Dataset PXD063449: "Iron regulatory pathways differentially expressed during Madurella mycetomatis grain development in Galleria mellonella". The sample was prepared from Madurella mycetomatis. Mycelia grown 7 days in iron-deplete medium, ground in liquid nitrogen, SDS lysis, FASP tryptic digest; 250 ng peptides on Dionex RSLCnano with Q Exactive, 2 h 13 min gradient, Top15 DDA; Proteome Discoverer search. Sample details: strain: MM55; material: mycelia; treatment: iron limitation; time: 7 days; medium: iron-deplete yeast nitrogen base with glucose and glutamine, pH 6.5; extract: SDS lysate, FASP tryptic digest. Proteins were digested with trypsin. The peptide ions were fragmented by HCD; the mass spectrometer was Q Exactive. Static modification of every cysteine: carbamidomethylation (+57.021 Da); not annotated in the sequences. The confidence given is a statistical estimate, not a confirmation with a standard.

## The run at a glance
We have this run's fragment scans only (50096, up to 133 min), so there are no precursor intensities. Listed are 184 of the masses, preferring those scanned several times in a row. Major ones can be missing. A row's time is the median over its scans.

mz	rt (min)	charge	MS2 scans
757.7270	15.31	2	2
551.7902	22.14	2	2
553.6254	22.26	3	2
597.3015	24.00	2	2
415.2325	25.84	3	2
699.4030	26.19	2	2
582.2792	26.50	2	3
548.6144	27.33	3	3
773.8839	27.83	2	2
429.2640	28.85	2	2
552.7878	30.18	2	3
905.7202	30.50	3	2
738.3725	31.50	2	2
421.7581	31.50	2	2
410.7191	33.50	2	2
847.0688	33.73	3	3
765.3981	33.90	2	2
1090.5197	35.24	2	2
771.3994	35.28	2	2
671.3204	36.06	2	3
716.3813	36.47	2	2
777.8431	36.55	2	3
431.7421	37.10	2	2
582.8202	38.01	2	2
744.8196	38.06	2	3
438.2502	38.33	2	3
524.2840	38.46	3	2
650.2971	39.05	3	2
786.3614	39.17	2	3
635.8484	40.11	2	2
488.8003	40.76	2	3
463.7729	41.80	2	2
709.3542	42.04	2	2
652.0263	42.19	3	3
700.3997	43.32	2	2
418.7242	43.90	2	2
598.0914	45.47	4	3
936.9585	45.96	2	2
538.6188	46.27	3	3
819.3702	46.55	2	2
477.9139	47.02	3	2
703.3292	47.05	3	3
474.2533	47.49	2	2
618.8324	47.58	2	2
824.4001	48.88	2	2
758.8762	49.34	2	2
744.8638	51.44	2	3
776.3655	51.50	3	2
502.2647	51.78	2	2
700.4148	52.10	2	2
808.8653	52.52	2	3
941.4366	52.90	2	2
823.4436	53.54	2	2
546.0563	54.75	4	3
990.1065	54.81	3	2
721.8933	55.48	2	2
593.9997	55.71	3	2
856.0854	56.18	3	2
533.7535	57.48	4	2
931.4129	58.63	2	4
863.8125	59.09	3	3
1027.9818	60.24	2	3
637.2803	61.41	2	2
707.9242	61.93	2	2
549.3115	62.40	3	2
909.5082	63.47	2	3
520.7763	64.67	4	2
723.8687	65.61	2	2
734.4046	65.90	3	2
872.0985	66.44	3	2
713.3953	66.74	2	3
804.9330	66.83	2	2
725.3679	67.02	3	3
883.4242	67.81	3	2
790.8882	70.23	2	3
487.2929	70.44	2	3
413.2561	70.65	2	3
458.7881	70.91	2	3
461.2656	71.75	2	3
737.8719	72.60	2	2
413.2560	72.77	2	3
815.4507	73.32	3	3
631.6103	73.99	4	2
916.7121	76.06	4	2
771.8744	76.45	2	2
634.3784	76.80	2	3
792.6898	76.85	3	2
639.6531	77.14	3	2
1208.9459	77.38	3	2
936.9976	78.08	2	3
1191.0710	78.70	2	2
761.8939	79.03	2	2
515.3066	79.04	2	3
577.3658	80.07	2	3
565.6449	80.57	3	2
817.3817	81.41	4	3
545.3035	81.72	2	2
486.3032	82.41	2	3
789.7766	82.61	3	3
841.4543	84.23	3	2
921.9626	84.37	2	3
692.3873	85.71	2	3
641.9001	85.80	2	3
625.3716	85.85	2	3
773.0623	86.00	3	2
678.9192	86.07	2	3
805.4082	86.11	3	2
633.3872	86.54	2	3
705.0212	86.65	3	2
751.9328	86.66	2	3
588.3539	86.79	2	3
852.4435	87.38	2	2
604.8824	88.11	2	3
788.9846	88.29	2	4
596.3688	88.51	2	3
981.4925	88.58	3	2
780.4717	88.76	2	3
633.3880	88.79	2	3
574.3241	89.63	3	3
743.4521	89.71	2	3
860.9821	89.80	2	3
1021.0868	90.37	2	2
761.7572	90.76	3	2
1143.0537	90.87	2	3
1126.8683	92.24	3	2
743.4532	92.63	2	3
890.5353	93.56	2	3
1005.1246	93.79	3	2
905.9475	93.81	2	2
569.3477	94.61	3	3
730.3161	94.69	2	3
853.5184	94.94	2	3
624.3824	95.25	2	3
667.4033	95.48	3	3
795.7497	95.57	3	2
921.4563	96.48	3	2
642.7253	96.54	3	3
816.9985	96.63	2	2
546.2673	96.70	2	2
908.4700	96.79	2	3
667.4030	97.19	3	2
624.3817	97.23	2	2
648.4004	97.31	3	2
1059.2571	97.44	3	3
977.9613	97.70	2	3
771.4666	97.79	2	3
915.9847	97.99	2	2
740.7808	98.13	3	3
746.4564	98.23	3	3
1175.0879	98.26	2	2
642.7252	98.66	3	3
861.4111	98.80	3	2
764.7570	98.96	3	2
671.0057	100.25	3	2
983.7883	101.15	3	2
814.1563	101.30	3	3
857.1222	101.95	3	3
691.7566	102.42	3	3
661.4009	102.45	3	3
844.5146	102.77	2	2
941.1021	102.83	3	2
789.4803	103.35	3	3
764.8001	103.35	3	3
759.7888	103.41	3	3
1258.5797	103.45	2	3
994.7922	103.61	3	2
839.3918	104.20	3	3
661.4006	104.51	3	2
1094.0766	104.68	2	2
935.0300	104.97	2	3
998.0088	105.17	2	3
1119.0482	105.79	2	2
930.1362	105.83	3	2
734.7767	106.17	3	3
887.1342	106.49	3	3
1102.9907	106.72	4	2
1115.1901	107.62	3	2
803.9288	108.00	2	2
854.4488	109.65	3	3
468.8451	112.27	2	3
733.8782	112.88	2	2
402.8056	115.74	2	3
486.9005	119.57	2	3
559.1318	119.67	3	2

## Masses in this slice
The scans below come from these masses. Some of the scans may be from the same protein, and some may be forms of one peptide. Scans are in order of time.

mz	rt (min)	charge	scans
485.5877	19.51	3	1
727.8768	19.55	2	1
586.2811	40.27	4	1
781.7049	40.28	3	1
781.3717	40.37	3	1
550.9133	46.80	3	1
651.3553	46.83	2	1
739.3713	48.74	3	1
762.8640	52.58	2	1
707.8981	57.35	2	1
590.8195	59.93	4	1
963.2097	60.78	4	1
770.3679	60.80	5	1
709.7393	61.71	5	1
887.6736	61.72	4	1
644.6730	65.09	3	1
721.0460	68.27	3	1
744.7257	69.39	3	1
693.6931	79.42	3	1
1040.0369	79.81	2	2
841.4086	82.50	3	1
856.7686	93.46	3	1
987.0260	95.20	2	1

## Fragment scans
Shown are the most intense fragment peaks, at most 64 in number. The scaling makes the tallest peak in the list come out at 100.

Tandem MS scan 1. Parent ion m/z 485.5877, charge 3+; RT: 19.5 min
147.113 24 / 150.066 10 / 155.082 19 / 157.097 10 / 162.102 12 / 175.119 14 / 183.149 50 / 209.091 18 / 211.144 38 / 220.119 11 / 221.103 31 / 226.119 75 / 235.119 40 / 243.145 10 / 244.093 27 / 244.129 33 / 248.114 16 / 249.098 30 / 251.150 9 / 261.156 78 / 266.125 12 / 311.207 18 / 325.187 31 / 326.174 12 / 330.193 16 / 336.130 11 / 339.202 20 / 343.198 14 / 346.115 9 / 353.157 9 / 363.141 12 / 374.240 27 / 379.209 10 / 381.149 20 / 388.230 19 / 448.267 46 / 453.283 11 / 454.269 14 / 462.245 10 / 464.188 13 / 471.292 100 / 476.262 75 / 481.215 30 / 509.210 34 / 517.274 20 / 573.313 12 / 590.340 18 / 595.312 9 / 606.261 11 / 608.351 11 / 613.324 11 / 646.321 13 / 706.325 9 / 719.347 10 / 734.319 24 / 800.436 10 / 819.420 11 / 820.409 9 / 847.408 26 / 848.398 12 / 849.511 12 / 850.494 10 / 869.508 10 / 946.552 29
Matched peaks: {"147.113": "y1+", "226.119": "int. PGA", "243.145": "y2-H2O+", "244.093": "b3+", "244.129": "y2-NH3+", "261.156": "y2+", "325.187": "int. PLN", "339.202": "int. PGAL", "374.240": "y3+", "379.209": "int. GALH", "381.149": "int. DQH", "388.230": "y7-NH3++", "453.283": "y4-H2O+", "454.269": "y4-NH3+", "462.245": "int. HPLN", "471.292": "y4+", "476.262": "int. PGALH", "481.215": "a5+", "509.210": "b5+", "573.313": "int. PGALHP", "606.261": "b6+", "608.351": "y5+", "706.325": "a8+", "734.319": "b8+", "847.408": "b9+", "946.552": "y9+"}
Putative IDs:
  GADQHPGALHPLNK - secure, 98%

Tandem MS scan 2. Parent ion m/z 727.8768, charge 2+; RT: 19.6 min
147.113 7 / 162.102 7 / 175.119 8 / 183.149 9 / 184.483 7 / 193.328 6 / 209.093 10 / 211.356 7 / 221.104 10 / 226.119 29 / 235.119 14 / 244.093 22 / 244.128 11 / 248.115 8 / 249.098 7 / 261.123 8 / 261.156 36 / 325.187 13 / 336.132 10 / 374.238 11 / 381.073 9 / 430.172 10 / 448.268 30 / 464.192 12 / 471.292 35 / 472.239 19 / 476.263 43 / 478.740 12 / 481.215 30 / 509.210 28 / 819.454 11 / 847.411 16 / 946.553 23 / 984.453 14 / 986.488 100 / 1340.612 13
The same neutral mass as scan 1, at another charge and at about the same time. Shared peaks include scan 1's b3+, b5+, b9+, y1+, y2+, y3+, y4+ and y9+.
Matched peaks: {"147.113": "y1+", "226.119": "int. PGA", "244.093": "b3+", "244.128": "y2-NH3+", "261.156": "y2+", "325.187": "int. PLN", "374.238": "y3+", "471.292": "y4+", "476.263": "int. PGALH", "481.215": "a5+", "509.210": "b5+", "847.411": "b9+", "946.553": "y9+", "984.453": "b10+"}
Putative IDs:
  GADQHPGALHPLNK - secure, 99%

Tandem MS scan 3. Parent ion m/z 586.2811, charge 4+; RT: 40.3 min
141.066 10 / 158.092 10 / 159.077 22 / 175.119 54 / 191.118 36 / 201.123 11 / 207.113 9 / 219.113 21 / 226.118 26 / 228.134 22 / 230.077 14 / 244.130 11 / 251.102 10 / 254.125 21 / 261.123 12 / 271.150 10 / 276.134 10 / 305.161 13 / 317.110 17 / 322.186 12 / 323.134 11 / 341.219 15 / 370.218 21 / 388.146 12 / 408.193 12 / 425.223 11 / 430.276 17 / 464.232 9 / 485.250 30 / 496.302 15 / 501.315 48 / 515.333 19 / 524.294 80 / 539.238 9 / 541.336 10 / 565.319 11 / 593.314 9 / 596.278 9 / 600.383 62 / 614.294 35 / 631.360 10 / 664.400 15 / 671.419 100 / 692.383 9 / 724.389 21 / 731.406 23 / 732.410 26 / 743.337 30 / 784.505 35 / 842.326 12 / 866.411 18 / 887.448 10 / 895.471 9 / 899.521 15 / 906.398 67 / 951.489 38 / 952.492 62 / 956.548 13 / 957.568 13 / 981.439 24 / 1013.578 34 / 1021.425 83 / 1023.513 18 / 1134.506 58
Matched peaks: {"158.092": "y1-NH3+", "175.119": "y1+", "226.118": "int. GPA", "305.161": "y2-NH3+", "322.186": "y2+", "370.218": "b3+", "425.223": "int. NRPG", "485.250": "y3+", "496.302": "a5+", "524.294": "b5+", "596.278": "y4-H2O+", "614.294": "y4+", "692.383": "b7+", "743.337": "y5+", "906.398": "y6+", "1021.425": "y7+", "1134.506": "y8+"}
Putative IDs:
  VNRPGPASADDKLDYEEYFR - secure, 99%

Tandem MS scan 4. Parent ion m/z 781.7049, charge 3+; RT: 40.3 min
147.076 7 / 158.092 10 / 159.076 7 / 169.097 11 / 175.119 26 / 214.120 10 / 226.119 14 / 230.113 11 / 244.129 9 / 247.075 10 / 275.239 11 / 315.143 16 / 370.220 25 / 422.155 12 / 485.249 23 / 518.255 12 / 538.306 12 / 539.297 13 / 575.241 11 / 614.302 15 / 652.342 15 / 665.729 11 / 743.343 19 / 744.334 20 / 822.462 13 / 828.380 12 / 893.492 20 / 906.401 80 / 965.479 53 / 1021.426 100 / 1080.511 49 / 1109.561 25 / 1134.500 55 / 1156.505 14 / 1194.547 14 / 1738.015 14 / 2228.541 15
Matched peaks: {"158.092": "y1-NH3+", "159.076": "int. AS", "169.097": "int. PA", "175.119": "y1+", "214.120": "b2+", "226.119": "int. GPA", "230.113": "int. ASA", "244.129": "int. DK", "370.220": "b3+", "422.155": "int. YEE", "485.249": "y3+", "614.302": "y4+", "652.342": "b13-H2O++", "743.343": "y5+", "906.401": "y6+", "965.479": "b10+", "1021.426": "y7+", "1080.511": "b11+", "1134.500": "y8+"}
Putative IDs:
  VNRPGPASADDKLDYEEYFR with an M+1 precursor - secure, 99%

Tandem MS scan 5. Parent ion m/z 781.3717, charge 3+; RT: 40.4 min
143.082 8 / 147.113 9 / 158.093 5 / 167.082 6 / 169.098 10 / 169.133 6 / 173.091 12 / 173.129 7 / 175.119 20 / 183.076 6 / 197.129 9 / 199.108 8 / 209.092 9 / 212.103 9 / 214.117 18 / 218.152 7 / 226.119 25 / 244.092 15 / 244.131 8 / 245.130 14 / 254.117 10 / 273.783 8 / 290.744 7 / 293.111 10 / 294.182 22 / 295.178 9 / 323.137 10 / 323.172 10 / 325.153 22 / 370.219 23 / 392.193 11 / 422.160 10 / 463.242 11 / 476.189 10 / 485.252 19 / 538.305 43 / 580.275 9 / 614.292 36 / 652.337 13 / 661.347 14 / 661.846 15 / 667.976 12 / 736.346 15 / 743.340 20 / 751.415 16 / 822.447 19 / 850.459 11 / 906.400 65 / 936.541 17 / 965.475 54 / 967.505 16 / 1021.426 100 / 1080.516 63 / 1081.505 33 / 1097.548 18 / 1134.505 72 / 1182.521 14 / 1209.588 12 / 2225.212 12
Same neutral mass as scan 3, in a different charge state and at about the same time. Shared peaks include that scan's b3+, y1+, y3+, y4+, y5+, y6+, y7+ and y8+.
Matched peaks: {"158.093": "y1-NH3+", "169.098": "int. PA", "175.119": "y1+", "214.117": "b2+", "226.119": "int. GPA", "244.131": "int. DK", "293.111": "int. YE", "323.172": "int. PGPA", "370.219": "b3+", "485.252": "y3+", "614.292": "y4+", "652.337": "b13-H2O++", "661.347": "b13++", "661.846": "b13++ iso1", "743.340": "y5+", "850.459": "b9+", "906.400": "y6+", "965.475": "b10+", "1021.426": "y7+", "1080.516": "b11+", "1134.505": "y8+"}
Putative IDs:
  VNRPGPASADDKLDYEEYFR - secure, 99%

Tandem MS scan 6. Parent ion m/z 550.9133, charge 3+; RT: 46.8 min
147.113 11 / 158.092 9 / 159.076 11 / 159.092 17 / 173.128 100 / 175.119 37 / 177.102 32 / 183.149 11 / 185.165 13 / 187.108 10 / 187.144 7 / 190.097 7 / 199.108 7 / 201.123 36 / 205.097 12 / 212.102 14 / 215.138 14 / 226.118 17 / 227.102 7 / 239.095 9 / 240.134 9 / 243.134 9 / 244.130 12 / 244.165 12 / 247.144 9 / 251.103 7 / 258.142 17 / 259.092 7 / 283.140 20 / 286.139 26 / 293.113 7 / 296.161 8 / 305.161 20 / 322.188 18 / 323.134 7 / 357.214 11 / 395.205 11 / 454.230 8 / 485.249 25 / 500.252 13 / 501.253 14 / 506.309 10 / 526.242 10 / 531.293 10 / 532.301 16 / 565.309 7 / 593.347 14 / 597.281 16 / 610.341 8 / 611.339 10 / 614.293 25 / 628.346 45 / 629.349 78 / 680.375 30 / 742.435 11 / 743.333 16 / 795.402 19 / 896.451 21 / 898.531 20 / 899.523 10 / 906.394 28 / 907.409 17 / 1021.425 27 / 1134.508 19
Relative to scan 5, this peptide measures about 691.38 Da lighter. The peaks in common include that scan's y1+, y3+, y4+, y5+, y6+, y7+ and y8+.
Matched peaks: {"158.092": "y1-NH3+", "159.076": "b2+", "175.119": "y1+", "305.161": "y2-NH3+", "322.188": "y2+", "357.214": "int. DKL", "485.249": "y3+", "614.293": "y4+", "743.333": "y5+", "906.394": "y6+", "1021.425": "y7+", "1134.508": "y8+"}
Putative IDs:
  SADDKLDYEEYFR - secure, 99%

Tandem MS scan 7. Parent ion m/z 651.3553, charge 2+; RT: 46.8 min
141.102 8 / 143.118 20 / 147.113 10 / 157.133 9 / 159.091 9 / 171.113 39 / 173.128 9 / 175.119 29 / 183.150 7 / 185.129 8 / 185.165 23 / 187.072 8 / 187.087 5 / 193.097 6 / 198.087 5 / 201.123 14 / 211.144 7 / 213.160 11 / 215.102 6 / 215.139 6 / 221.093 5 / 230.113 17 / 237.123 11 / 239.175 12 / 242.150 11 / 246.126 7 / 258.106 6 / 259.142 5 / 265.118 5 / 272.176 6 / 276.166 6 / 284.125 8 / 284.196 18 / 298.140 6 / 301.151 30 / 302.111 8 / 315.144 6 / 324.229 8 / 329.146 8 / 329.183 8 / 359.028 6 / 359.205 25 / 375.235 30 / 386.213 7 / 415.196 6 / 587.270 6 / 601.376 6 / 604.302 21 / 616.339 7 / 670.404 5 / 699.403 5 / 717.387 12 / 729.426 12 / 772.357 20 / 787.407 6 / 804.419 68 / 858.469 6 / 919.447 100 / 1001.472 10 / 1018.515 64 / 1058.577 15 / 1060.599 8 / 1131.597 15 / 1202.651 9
Matched peaks: {"143.118": "a2+", "157.133": "int. AI-CO", "171.113": "b2+", "173.128": "int. SI-CO", "175.119": "y1+", "185.129": "int. AI", "185.165": "int. IV-CO", "201.123": "int. SI", "213.160": "int. IV", "215.102": "int. VD", "259.142": "y2-NH3+", "276.166": "y2+", "284.196": "b3+", "329.146": "int. NDV", "375.235": "y3+", "604.302": "y5+", "717.387": "y6+", "804.419": "y7+", "919.447": "y8+", "1018.515": "y9+", "1131.597": "y10+"}
Putative IDs:
  VAIVDSINDVTR - secure, 99%

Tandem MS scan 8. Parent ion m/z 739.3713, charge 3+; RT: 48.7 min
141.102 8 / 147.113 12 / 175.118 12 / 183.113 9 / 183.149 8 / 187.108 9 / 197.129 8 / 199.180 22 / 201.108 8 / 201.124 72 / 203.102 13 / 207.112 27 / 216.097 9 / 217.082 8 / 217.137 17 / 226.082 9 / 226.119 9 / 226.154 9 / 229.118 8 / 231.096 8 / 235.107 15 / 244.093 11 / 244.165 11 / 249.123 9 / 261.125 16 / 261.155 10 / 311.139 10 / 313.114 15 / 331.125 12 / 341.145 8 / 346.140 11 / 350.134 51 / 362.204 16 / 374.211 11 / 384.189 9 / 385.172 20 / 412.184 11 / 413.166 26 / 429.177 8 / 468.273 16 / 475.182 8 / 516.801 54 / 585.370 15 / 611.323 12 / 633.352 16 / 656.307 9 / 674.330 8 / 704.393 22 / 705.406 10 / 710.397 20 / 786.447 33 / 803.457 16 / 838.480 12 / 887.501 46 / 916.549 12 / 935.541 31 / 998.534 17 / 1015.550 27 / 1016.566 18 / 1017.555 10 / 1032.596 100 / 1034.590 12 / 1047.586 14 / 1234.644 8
Matched peaks: {"187.108": "y2+", "201.124": "a2+", "226.119": "y3-H2O+", "229.118": "b2+", "412.184": "int. TFY", "468.273": "y9++", "516.801": "y10++", "611.323": "y6+", "710.397": "y7+", "838.480": "y8+", "935.541": "y9+", "1032.596": "y10+", "1234.644": "y12+"}
Putative IDs:
  DLQDTFYVSDPPKVNRPGPA - probable, 90%

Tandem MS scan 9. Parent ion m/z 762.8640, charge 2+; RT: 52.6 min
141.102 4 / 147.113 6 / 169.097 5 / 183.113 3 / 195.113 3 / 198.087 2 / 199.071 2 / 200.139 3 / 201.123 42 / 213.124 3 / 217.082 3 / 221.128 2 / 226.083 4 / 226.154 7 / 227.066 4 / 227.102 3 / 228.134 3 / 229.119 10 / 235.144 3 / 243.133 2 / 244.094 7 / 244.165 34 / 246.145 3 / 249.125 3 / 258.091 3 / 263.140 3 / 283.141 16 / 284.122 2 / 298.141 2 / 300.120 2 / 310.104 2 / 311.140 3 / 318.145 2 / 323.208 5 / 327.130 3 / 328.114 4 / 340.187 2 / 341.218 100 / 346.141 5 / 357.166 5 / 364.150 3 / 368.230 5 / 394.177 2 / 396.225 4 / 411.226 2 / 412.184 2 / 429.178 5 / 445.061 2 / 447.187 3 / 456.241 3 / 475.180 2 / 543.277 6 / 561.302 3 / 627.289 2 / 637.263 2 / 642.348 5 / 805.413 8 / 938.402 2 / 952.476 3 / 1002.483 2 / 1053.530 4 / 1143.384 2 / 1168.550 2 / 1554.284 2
Compared with scan 8, the neutral mass is about 691.38 Da lighter. The peaks in common include that scan's b2+. Moved by the same mass: that scan's y9+ to 244.165 (y2+ here), y10+ to 341.218 (y3+ here), y12+ to 543.277 (y5+ here).
Matched peaks: {"147.113": "y1+", "195.113": "int. PP", "199.071": "int. DT-H2O", "201.123": "a2+", "217.082": "int. DT", "221.128": "int. TF-CO", "226.154": "y2-H2O+", "229.119": "b2+", "235.144": "int. YV-CO", "244.094": "int. QD", "244.165": "y2+", "249.125": "int. TF", "263.140": "int. YV", "300.120": "int. SDP", "311.140": "int. FY", "323.208": "y3-H2O+", "341.218": "y3+", "346.141": "int. DTF-H2O", "364.150": "int. DTF", "394.177": "int. TFY-H2O", "412.184": "int. TFY", "456.241": "y4+", "543.277": "y5+", "642.348": "y6+", "805.413": "y7+", "952.476": "y8+", "1053.530": "y9+", "1168.550": "y10+"}
Putative IDs:
  DLQDTFYVSDPPK - secure, 99%

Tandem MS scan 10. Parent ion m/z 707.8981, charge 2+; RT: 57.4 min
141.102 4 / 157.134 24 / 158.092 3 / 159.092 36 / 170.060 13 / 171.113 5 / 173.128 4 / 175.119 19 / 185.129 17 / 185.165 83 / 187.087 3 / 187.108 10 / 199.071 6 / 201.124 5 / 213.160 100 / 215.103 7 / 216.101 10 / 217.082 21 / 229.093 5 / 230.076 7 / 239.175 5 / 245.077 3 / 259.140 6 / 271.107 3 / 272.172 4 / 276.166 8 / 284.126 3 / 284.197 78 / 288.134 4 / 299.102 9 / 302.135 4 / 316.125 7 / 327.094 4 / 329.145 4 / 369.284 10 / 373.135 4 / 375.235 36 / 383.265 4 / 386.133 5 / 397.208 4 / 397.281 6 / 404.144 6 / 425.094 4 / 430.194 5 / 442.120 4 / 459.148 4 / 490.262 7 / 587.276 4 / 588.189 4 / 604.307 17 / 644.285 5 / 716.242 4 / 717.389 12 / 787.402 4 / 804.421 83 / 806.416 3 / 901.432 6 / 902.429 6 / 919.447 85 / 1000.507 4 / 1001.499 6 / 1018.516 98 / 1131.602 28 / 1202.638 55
Compared with scan 7, this peptide measures about 113.09 Da heavier. The peaks in common include that scan's y2+, y3+, y5+, y6+, y7+, y8+, y9+ and y10+. Shifted by that mass: scan 7's b2+ to 284.197 (b3+ here), b3+ to 397.281 (b4+ here).
Matched peaks: {"157.134": "int. AI-CO", "158.092": "y1-NH3+", "171.113": "int. VA", "173.128": "int. SI-CO", "175.119": "y1+", "185.129": "int. AI", "185.165": "a2+", "187.108": "int. VD-CO", "201.124": "int. SI", "213.160": "b2+", "215.103": "int. VD", "230.076": "int. ND", "259.140": "y2-NH3+", "276.166": "y2+", "284.126": "int. VDS-H2O", "284.197": "b3+", "302.135": "int. VDS", "329.145": "int. NDV", "369.284": "a4+", "375.235": "y3+", "383.265": "int. VAIV", "397.281": "b4+", "430.194": "int. DSIN", "490.262": "y4+", "587.276": "y5-NH3+", "604.307": "y5+", "717.389": "y6+", "787.402": "y7-NH3+", "804.421": "y7+", "901.432": "y8-H2O+", "902.429": "y8-NH3+", "919.447": "y8+", "1000.507": "y9-H2O+", "1001.499": "y9-NH3+", "1018.516": "y9+", "1131.602": "y10+", "1202.638": "y11+"}
Putative IDs:
  LVAIVDSINDVTR - secure, 99%

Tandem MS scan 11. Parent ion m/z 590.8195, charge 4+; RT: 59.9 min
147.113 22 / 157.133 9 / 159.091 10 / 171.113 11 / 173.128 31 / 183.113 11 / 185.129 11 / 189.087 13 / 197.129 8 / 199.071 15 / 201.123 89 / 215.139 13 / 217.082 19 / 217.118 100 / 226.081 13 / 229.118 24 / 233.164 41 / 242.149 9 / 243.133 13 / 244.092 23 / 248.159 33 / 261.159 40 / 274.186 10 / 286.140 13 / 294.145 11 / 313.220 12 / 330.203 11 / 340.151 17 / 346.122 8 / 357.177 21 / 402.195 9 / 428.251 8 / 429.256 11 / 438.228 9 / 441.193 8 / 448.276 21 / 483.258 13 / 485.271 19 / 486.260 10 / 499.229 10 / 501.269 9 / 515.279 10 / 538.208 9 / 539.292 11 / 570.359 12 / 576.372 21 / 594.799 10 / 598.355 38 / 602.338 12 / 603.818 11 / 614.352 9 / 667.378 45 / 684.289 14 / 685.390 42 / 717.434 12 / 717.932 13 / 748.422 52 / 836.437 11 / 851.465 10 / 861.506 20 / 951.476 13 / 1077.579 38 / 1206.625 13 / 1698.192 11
Matched peaks: {"147.113": "y1+", "183.113": "b2-NH3+", "248.159": "y2+", "286.140": "int. LDG", "313.220": "b3+", "330.203": "y3-NH3+", "346.122": "int. ESE", "357.177": "int. IQD", "402.195": "int. GDKT", "428.251": "b4+", "448.276": "y4+", "485.271": "b5+", "539.292": "y10++", "570.359": "a6+", "576.372": "y5+", "598.355": "b6+", "603.818": "y11++", "667.378": "b7-H2O+", "685.390": "b7+", "748.422": "y7+", "861.506": "y8+", "1077.579": "y10+", "1206.625": "y11+"}
Putative IDs:
  KALDGLSIQDLESEIGDKTVTK - secure, 99%

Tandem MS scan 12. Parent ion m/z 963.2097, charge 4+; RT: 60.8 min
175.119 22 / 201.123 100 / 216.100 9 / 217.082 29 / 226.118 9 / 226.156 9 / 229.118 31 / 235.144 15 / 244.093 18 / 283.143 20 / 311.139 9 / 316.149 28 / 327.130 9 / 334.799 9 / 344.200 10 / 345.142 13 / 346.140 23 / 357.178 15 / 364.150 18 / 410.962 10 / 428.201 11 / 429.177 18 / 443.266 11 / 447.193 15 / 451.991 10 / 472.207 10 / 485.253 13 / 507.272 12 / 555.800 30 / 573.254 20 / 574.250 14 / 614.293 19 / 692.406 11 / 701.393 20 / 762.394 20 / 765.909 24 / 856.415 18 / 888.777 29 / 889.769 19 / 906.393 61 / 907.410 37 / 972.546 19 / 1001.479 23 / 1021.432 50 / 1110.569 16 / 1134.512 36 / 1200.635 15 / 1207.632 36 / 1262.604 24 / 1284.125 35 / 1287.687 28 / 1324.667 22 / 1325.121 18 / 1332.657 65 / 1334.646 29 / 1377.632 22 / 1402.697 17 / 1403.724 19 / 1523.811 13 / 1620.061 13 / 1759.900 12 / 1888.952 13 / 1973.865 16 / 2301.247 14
Matched peaks: {"175.119": "y1+", "201.123": "a2+", "216.100": "int. QD-CO", "217.082": "int. DT", "226.118": "int. GPA", "226.156": "int. PK", "229.118": "b2+", "244.093": "int. QD", "283.143": "int. FY-CO", "311.139": "int. FY", "327.130": "int. QDT-H2O", "345.142": "int. QDT", "346.140": "int. DTF-H2O", "357.178": "b3+", "364.150": "int. DTF", "472.207": "b4+", "485.253": "y3+", "573.254": "b5+", "614.293": "y4+", "856.415": "y22+++", "888.777": "y23+++", "906.393": "y6+", "1021.432": "y7+", "1134.512": "y8+", "1262.604": "y9+", "1284.125": "y22++", "1332.657": "y23++", "1377.632": "y10+"}
Putative IDs:
  DLQDTFYVSDPPKVNRPGPASADDKLDYEEYFR with an M+2 precursor - probable, 90%

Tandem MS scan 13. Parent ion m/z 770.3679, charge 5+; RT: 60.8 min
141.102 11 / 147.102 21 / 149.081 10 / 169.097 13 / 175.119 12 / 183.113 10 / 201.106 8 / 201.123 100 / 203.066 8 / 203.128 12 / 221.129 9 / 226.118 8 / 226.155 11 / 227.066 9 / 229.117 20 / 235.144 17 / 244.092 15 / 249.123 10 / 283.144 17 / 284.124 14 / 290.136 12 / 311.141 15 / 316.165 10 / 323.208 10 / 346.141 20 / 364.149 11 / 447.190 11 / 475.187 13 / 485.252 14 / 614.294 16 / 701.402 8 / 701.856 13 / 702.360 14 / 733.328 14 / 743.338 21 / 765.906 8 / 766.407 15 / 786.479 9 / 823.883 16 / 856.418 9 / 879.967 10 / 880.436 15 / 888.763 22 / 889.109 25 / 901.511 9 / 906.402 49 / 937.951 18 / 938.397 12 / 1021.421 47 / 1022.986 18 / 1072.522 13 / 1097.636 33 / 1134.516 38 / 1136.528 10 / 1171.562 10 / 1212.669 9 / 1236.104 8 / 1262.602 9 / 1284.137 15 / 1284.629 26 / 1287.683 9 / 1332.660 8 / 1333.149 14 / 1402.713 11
Compared with scan 3, the neutral mass is about 1505.71 Da heavier. Recurring here: scan 3's y1+, y3+, y4+, y5+, y6+, y7+ and y8+.
Matched peaks: {"141.102": "int. PA-CO", "169.097": "int. PA", "175.119": "y1+", "201.123": "a2+", "203.066": "int. SD", "221.129": "int. TF-CO", "226.118": "int. GPA", "226.155": "int. PK", "229.117": "b2+", "244.092": "int. QD", "249.123": "int. TF", "283.144": "int. FY-CO", "311.141": "int. FY", "323.208": "int. PPK", "346.141": "int. DTF-H2O", "364.149": "int. DTF", "485.252": "y3+", "614.294": "y4+", "743.338": "y5+", "856.418": "y22+++", "888.763": "y23+++", "906.402": "y6+", "1021.421": "y7+", "1134.516": "y8+", "1171.562": "y20++", "1236.104": "b23++", "1262.602": "y9+", "1284.137": "y22++", "1284.629": "b24-H2O++", "1332.660": "y23++"}
Putative IDs:
  DLQDTFYVSDPPKVNRPGPASADDKLDYEEYFR - probable, 90%

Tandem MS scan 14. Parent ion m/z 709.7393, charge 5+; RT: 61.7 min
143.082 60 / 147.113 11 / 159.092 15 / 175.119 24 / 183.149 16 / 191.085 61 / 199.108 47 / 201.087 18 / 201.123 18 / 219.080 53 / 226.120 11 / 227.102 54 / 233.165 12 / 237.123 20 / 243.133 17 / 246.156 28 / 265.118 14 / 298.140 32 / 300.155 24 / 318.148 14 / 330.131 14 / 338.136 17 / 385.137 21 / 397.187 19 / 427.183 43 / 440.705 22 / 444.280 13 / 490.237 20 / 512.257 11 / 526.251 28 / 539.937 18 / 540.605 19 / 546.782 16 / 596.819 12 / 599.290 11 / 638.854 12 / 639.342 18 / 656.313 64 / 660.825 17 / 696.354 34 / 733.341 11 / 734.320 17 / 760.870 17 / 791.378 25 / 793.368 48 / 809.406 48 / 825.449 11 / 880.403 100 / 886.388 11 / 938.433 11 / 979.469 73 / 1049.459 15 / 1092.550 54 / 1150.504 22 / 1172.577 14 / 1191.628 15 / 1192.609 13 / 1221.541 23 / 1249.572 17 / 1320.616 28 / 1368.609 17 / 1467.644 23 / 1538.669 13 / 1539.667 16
Matched peaks: {"175.119": "y1+", "191.085": "a2+", "199.108": "int. EP-CO", "201.087": "int. EA", "201.123": "int. VT", "219.080": "b2+", "227.102": "int. EP", "237.123": "int. TY-CO", "243.133": "int. IE", "246.156": "y2+", "265.118": "int. TY", "298.140": "int. PEA", "300.155": "int. AEV", "318.148": "b3+", "330.131": "int. EAE", "397.187": "y7++", "427.183": "int. EPEA", "440.705": "y8++", "490.237": "y9++", "512.257": "y4+", "526.251": "int. PEAEV", "539.937": "y15+++", "546.782": "y10++", "599.290": "y5+", "656.313": "y6+", "696.354": "y13++", "734.320": "b12++", "760.870": "y14++", "793.368": "y7+", "809.406": "y15++", "880.403": "y8+", "979.469": "y9+", "1092.550": "y10+", "1191.628": "y11+", "1467.644": "b12+", "1538.669": "b13+", "1539.667": "b13+ iso1"}
Putative IDs:
  SMVTYEQIERDDAFLEPEAEVIVSHGSHEAR - secure, 99%

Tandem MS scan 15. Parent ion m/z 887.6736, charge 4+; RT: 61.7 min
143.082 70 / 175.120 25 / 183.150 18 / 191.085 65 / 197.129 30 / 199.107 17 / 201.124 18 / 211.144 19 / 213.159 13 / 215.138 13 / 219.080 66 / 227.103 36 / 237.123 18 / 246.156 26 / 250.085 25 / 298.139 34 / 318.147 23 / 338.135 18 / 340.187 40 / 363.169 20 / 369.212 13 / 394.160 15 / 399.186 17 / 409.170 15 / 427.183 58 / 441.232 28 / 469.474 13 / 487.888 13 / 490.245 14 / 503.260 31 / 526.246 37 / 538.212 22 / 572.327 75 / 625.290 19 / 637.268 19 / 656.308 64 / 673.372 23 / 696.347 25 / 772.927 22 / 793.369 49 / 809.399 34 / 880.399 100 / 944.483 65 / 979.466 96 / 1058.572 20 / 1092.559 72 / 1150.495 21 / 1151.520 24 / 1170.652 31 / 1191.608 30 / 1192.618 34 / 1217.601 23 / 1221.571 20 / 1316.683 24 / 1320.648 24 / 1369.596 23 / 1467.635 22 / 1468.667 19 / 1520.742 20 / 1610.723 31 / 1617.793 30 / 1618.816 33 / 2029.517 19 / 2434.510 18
Matched peaks: {"175.120": "y1+", "191.085": "a2+", "219.080": "b2+", "246.156": "y2+", "298.139": "int. PEA", "318.147": "b3+", "340.187": "int. LEP", "394.160": "int. TYE", "427.183": "int. EPEA", "526.246": "int. PEAEV", "656.308": "y6+", "696.347": "y13++", "793.369": "y7+", "809.399": "y15++", "880.399": "y8+", "979.466": "y9+", "1092.559": "y10+", "1191.608": "y11+", "1192.618": "y11+ iso1", "1320.648": "y12+", "1467.635": "b12+", "1520.742": "y14+", "1617.793": "y15+"}
Putative IDs:
  SMVTYEQIERDDAFLEPEAEVIVSHGSHEAR with an M+3 precursor - secure, 99%

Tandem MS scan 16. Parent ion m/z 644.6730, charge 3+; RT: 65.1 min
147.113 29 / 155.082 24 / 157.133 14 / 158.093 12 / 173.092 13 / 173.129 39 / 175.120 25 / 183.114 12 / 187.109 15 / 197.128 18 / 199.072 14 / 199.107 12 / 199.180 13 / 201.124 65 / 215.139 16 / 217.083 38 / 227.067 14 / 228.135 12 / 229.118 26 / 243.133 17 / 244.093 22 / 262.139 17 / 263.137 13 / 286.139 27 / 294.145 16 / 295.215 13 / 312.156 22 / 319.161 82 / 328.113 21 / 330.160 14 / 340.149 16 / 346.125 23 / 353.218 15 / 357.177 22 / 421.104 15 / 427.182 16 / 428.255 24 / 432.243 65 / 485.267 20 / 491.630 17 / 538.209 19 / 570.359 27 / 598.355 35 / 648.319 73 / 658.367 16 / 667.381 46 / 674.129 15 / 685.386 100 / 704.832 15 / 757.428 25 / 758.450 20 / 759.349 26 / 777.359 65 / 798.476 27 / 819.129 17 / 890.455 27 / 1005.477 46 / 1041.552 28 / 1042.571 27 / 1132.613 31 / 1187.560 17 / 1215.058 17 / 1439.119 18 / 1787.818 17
Matched peaks: {"147.113": "y1+", "173.129": "int. LS-CO", "183.114": "b2-NH3+", "199.072": "int. ES-H2O", "201.124": "int. LS", "215.139": "int. LE-CO", "217.083": "int. ES", "229.118": "int. LD", "243.133": "int. LE", "244.093": "int. QD", "262.139": "y2+", "286.139": "int. LDG", "295.215": "b3-H2O+", "319.161": "y3+", "328.113": "int. ESE-H2O", "346.125": "int. ESE", "357.177": "int. IQD", "428.255": "b4+", "432.243": "y4+", "485.267": "b5+", "570.359": "a6+", "598.355": "b6+", "648.319": "y6+", "667.381": "b7-H2O+", "685.386": "b7+", "759.349": "y7-H2O+", "777.359": "y7+", "798.476": "b8+", "890.455": "y8+", "1005.477": "y9+", "1041.552": "b10+"}
Putative IDs:
  KALDGLSIQDLESEIGDK with an M+1 precursor - secure, 99%

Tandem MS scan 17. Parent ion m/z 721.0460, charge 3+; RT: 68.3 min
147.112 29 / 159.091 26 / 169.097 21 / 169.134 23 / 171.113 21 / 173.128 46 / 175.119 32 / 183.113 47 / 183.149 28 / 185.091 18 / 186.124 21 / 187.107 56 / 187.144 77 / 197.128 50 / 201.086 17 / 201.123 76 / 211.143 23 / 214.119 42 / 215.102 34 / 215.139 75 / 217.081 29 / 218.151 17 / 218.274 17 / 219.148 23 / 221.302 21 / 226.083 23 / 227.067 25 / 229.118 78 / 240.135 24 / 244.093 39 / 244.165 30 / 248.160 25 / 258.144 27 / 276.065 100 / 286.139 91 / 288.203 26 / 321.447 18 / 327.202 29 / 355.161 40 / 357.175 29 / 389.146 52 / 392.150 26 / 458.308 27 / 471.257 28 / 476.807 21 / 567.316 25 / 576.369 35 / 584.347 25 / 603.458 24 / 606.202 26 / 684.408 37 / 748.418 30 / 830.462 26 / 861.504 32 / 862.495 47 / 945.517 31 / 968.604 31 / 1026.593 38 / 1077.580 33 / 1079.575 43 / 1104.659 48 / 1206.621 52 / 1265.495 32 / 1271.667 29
Against scan 11, this peptide measures about 199.13 Da lighter. The peaks in common include that scan's y1+, y2+, y5+, y7+, y8+, y10+ and y11+. Moved by the same mass: scan 11's b4+ to 229.118 (b2+ here), b5+ to 286.139 (b3+ here).
Matched peaks: {"147.112": "y1+", "201.123": "a2+", "229.118": "b2+", "248.160": "y2+", "258.144": "a3+", "286.139": "b3+", "357.175": "int. IQD", "576.369": "y5+", "748.418": "y7+", "861.504": "y8+", "1077.580": "y10+", "1206.621": "y11+"}
Putative IDs:
  LDGLSIQDLESEIGDKTVTK - probable, 90%

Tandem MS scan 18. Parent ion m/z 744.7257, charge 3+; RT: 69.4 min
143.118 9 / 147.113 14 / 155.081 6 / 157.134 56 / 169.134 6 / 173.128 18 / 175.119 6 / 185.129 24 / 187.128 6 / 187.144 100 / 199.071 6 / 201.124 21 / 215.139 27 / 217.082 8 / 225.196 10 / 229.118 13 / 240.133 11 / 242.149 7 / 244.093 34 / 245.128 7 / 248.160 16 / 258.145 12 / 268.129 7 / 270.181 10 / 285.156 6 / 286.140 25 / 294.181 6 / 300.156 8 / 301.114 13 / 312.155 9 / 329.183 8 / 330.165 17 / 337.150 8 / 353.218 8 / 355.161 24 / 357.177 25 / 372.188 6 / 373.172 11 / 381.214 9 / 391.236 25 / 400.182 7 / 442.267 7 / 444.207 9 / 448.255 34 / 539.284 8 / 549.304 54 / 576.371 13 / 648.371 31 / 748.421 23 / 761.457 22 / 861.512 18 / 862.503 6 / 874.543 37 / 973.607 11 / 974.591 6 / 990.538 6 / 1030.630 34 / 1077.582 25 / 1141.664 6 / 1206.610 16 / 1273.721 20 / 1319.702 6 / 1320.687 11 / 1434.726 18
Relative to scan 17, the neutral mass is about 71.04 Da heavier. Recurring here: scan 17's y1+, y2+, y5+, y7+, y8+, y10+ and y11+. Moved by the same mass: scan 17's b2+ to 300.156 (b3+ here), b3+ to 357.177 (b4+ here).
Matched peaks: {"147.113": "y1+", "157.134": "a2+", "185.129": "b2+", "240.133": "int. GLS-H2O", "248.160": "y2+", "258.145": "int. GLS", "286.140": "int. LDG", "300.156": "b3+", "329.183": "a4+", "357.177": "b4+", "373.172": "int. DGLS", "442.267": "int. LSIQ", "444.207": "int. SIQD", "576.371": "y5+", "748.421": "y7+", "861.512": "y8+", "990.538": "y9+", "1077.582": "y10+", "1206.610": "y11+", "1319.702": "y12+", "1434.726": "y13+"}
Putative IDs:
  ALDGLSIQDLESEIGDKTVTK - secure, 99%
Probably co-isolated: TLDQGVLLVTGPFK (2+, m/z 744.43): b2+ 215.139, y2+ 294.181, b3+ 330.165, y3+ 391.236, y4+ 448.255, y5+ 549.304, y6+ 648.371, y7+ 761.457, y8+ 874.543, y9+ 973.607, y10+ 1030.630, y12+ 1273.721

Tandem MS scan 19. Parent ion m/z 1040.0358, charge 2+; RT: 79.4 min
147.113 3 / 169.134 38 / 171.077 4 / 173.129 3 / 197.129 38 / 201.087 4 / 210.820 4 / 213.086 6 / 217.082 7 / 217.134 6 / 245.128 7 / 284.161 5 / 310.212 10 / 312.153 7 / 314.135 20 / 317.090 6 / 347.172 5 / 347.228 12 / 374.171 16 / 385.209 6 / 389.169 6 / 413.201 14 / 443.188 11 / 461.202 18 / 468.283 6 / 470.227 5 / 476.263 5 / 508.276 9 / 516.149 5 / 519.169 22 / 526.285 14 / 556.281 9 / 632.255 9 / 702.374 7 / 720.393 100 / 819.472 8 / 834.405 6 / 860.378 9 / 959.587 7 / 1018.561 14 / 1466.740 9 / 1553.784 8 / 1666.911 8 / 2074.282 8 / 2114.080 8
Matched peaks: {"147.113": "y1+", "169.134": "int. PV-CO", "197.129": "int. PV", "201.087": "int. EA", "213.086": "int. DP", "217.082": "b2+", "217.134": "int. PF-CO", "245.128": "int. PF", "310.212": "int. PVL", "312.153": "int. DPV", "314.135": "b3+", "347.172": "int. FAQ", "347.228": "y3+", "374.171": "int. PFE", "385.209": "a4+", "389.169": "int. STEA", "413.201": "b4+", "461.202": "int. PFES", "476.263": "y4+", "508.276": "b5-H2O+", "526.285": "b5+", "702.374": "y6-H2O+", "720.393": "y6+", "819.472": "y7+", "1018.561": "y9+", "1466.740": "y13+", "1553.784": "y14+"}
Putative IDs:
  TDPVLSTEAFAQVPFESIK - secure, 99%

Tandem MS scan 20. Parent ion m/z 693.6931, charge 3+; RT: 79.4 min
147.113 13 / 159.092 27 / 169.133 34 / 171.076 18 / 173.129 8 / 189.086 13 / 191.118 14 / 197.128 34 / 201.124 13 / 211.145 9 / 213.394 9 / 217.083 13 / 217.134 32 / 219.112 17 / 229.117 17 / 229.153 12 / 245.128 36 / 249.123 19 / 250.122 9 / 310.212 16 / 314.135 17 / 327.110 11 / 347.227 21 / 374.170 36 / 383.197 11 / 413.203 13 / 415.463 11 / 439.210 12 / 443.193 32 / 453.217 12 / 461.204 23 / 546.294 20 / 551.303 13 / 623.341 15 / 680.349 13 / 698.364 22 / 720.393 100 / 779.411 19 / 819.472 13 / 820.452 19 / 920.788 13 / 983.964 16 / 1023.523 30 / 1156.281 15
Same neutral mass as scan 19, in a different charge state and at about the same time. Recurring here: scan 19's b2+, b3+, b4+, y1+, y3+ and y6+.
Matched peaks: {"147.113": "y1+", "189.086": "a2+", "217.083": "b2+", "310.212": "int. PVL", "314.135": "b3+", "347.227": "y3+", "374.170": "int. PFE", "413.203": "b4+", "461.204": "int. PFES", "623.341": "y5+", "720.393": "y6+"}
Putative IDs:
  TDPVLSTEAFAQVPFESIK - probable, 90%

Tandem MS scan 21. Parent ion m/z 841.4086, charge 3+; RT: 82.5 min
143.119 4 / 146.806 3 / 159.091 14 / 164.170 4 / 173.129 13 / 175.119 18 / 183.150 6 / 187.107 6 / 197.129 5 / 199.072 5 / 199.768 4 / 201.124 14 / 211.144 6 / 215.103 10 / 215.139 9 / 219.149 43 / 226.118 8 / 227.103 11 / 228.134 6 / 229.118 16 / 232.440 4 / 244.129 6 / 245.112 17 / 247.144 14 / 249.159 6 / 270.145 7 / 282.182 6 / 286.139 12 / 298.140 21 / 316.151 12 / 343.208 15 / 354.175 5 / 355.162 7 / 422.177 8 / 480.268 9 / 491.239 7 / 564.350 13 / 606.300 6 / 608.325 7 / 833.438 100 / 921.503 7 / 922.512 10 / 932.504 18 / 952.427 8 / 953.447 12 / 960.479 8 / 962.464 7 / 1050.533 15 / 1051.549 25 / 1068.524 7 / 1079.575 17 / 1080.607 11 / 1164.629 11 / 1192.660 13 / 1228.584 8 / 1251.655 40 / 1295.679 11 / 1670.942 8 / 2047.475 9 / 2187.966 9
Matched peaks: {"159.091": "imm. W", "175.119": "y1+", "219.149": "a2+", "247.144": "b2+", "298.140": "int. VES-H2O", "316.151": "int. VES", "343.208": "y3+", "354.175": "int. PQQ", "480.268": "y4+", "491.239": "int. PQQH", "608.325": "y5+", "833.438": "y7+", "932.504": "y8+", "1079.575": "y9+", "1192.660": "y10+"}
Putative IDs:
  FVESGFWNFDTLFVPQQHPAR - probable, 90%

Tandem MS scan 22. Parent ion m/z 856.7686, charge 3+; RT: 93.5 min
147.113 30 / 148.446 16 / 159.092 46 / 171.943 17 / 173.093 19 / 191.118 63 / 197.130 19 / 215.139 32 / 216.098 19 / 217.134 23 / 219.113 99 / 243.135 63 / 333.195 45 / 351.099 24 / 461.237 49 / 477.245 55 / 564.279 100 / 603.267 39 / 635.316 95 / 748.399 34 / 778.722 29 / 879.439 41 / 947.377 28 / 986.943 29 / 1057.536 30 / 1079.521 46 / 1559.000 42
Matched peaks: {"147.113": "y1+", "159.092": "imm. W", "173.093": "int. TA", "191.118": "a2+", "197.130": "int. LT-H2O", "215.139": "int. LT", "216.098": "int. ASG", "219.113": "b2+", "243.135": "int. LE", "333.195": "y2+", "461.237": "b4+", "477.245": "y4+", "564.279": "y5+", "635.316": "y6+", "748.399": "y7+", "879.439": "y8+", "1079.521": "y10+"}
Putative IDs:
  FALEIVKEETDLTAEMLASGSWK - probable, 90%

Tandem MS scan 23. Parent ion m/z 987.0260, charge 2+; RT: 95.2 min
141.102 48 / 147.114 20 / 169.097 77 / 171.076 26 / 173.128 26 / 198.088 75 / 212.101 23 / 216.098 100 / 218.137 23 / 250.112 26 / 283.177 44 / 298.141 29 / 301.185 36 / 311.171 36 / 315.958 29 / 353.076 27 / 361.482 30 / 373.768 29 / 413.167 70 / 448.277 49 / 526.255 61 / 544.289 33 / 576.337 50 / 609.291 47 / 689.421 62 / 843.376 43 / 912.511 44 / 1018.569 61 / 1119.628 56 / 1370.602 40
Matched peaks: {"147.114": "y1+", "198.088": "b3-H2O+", "216.098": "b3+", "298.141": "int. PAE", "311.171": "b4-H2O+", "413.167": "int. PAED", "448.277": "y4+", "526.255": "int. PAEDL", "576.337": "y5+", "689.421": "y6+", "1119.628": "y10+"}
Putative IDs:
  GASIPAEDLTSEILQTLSK - probable, 90%

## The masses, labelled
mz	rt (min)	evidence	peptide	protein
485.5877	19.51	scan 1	GADQHPGALHPLNK	Phenylalanine--tRNA ligase alpha subunit (A0A175VVS0)
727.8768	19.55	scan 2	GADQHPGALHPLNK	Phenylalanine--tRNA ligase alpha subunit (A0A175VVS0)
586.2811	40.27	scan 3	VNRPGPASADDKLDYEEYFR	Phenylalanine--tRNA ligase alpha subunit (A0A175VVS0)
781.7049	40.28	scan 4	VNRPGPASADDKLDYEEYFR with an M+1 precursor	Phenylalanine--tRNA ligase alpha subunit (A0A175VVS0)
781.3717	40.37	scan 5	VNRPGPASADDKLDYEEYFR	Phenylalanine--tRNA ligase alpha subunit (A0A175VVS0)
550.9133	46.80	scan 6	SADDKLDYEEYFR	Phenylalanine--tRNA ligase alpha subunit (A0A175VVS0)
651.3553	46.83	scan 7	VAIVDSINDVTR	Phenylalanine--tRNA ligase alpha subunit (A0A175VVS0)
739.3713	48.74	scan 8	DLQDTFYVSDPPKVNRPGPA	Phenylalanine--tRNA ligase alpha subunit (A0A175VVS0)
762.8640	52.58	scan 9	DLQDTFYVSDPPK	Phenylalanine--tRNA ligase alpha subunit (A0A175VVS0)
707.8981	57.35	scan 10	LVAIVDSINDVTR	Phenylalanine--tRNA ligase alpha subunit (A0A175VVS0)
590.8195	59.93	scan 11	KALDGLSIQDLESEIGDKTVTK	Phenylalanine--tRNA ligase alpha subunit (A0A175VVS0)
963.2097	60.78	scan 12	DLQDTFYVSDPPKVNRPGPASADDKLDYEEYFR with an M+2 precursor	Phenylalanine--tRNA ligase alpha subunit (A0A175VVS0)
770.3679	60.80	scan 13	DLQDTFYVSDPPKVNRPGPASADDKLDYEEYFR	Phenylalanine--tRNA ligase alpha subunit (A0A175VVS0)
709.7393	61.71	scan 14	SMVTYEQIERDDAFLEPEAEVIVSHGSHEAR	Phenylalanine--tRNA ligase alpha subunit (A0A175VVS0)
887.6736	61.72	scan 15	SMVTYEQIERDDAFLEPEAEVIVSHGSHEAR with an M+3 precursor	Phenylalanine--tRNA ligase alpha subunit (A0A175VVS0)
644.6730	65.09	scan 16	KALDGLSIQDLESEIGDK with an M+1 precursor	Phenylalanine--tRNA ligase alpha subunit (A0A175VVS0)
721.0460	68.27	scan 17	LDGLSIQDLESEIGDKTVTK	Phenylalanine--tRNA ligase alpha subunit (A0A175VVS0)
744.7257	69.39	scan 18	ALDGLSIQDLESEIGDKTVTK	Phenylalanine--tRNA ligase alpha subunit (A0A175VVS0)
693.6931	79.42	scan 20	TDPVLSTEAFAQVPFESIK	Phenylalanine--tRNA ligase alpha subunit (A0A175VVS0)
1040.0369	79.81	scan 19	TDPVLSTEAFAQVPFESIK	Phenylalanine--tRNA ligase alpha subunit (A0A175VVS0)
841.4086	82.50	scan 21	FVESGFWNFDTLFVPQQHPAR	Phenylalanine--tRNA ligase alpha subunit (A0A175VVS0)
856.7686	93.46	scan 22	FALEIVKEETDLTAEMLASGSWK	Phenylalanine--tRNA ligase alpha subunit (A0A175VVS0)
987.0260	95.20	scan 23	GASIPAEDLTSEILQTLSK	Phenylalanine--tRNA ligase alpha subunit (A0A175VVS0)

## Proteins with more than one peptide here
- Scans 1, 2, 3, 4, 5, 6, 7, 8, 9, 10, 11, 12, 13, 14, 15, 16, 17, 18, 19, 20, 21, 22 and 23: 17 peptides of Phenylalanine--tRNA ligase alpha subunit (MMYC01_207074, A0A175VVS0). These scans cover residues 4-41, 51-81, 88-109, 128-140, 182-204, 217-230 and 252-305 of its 512 residues.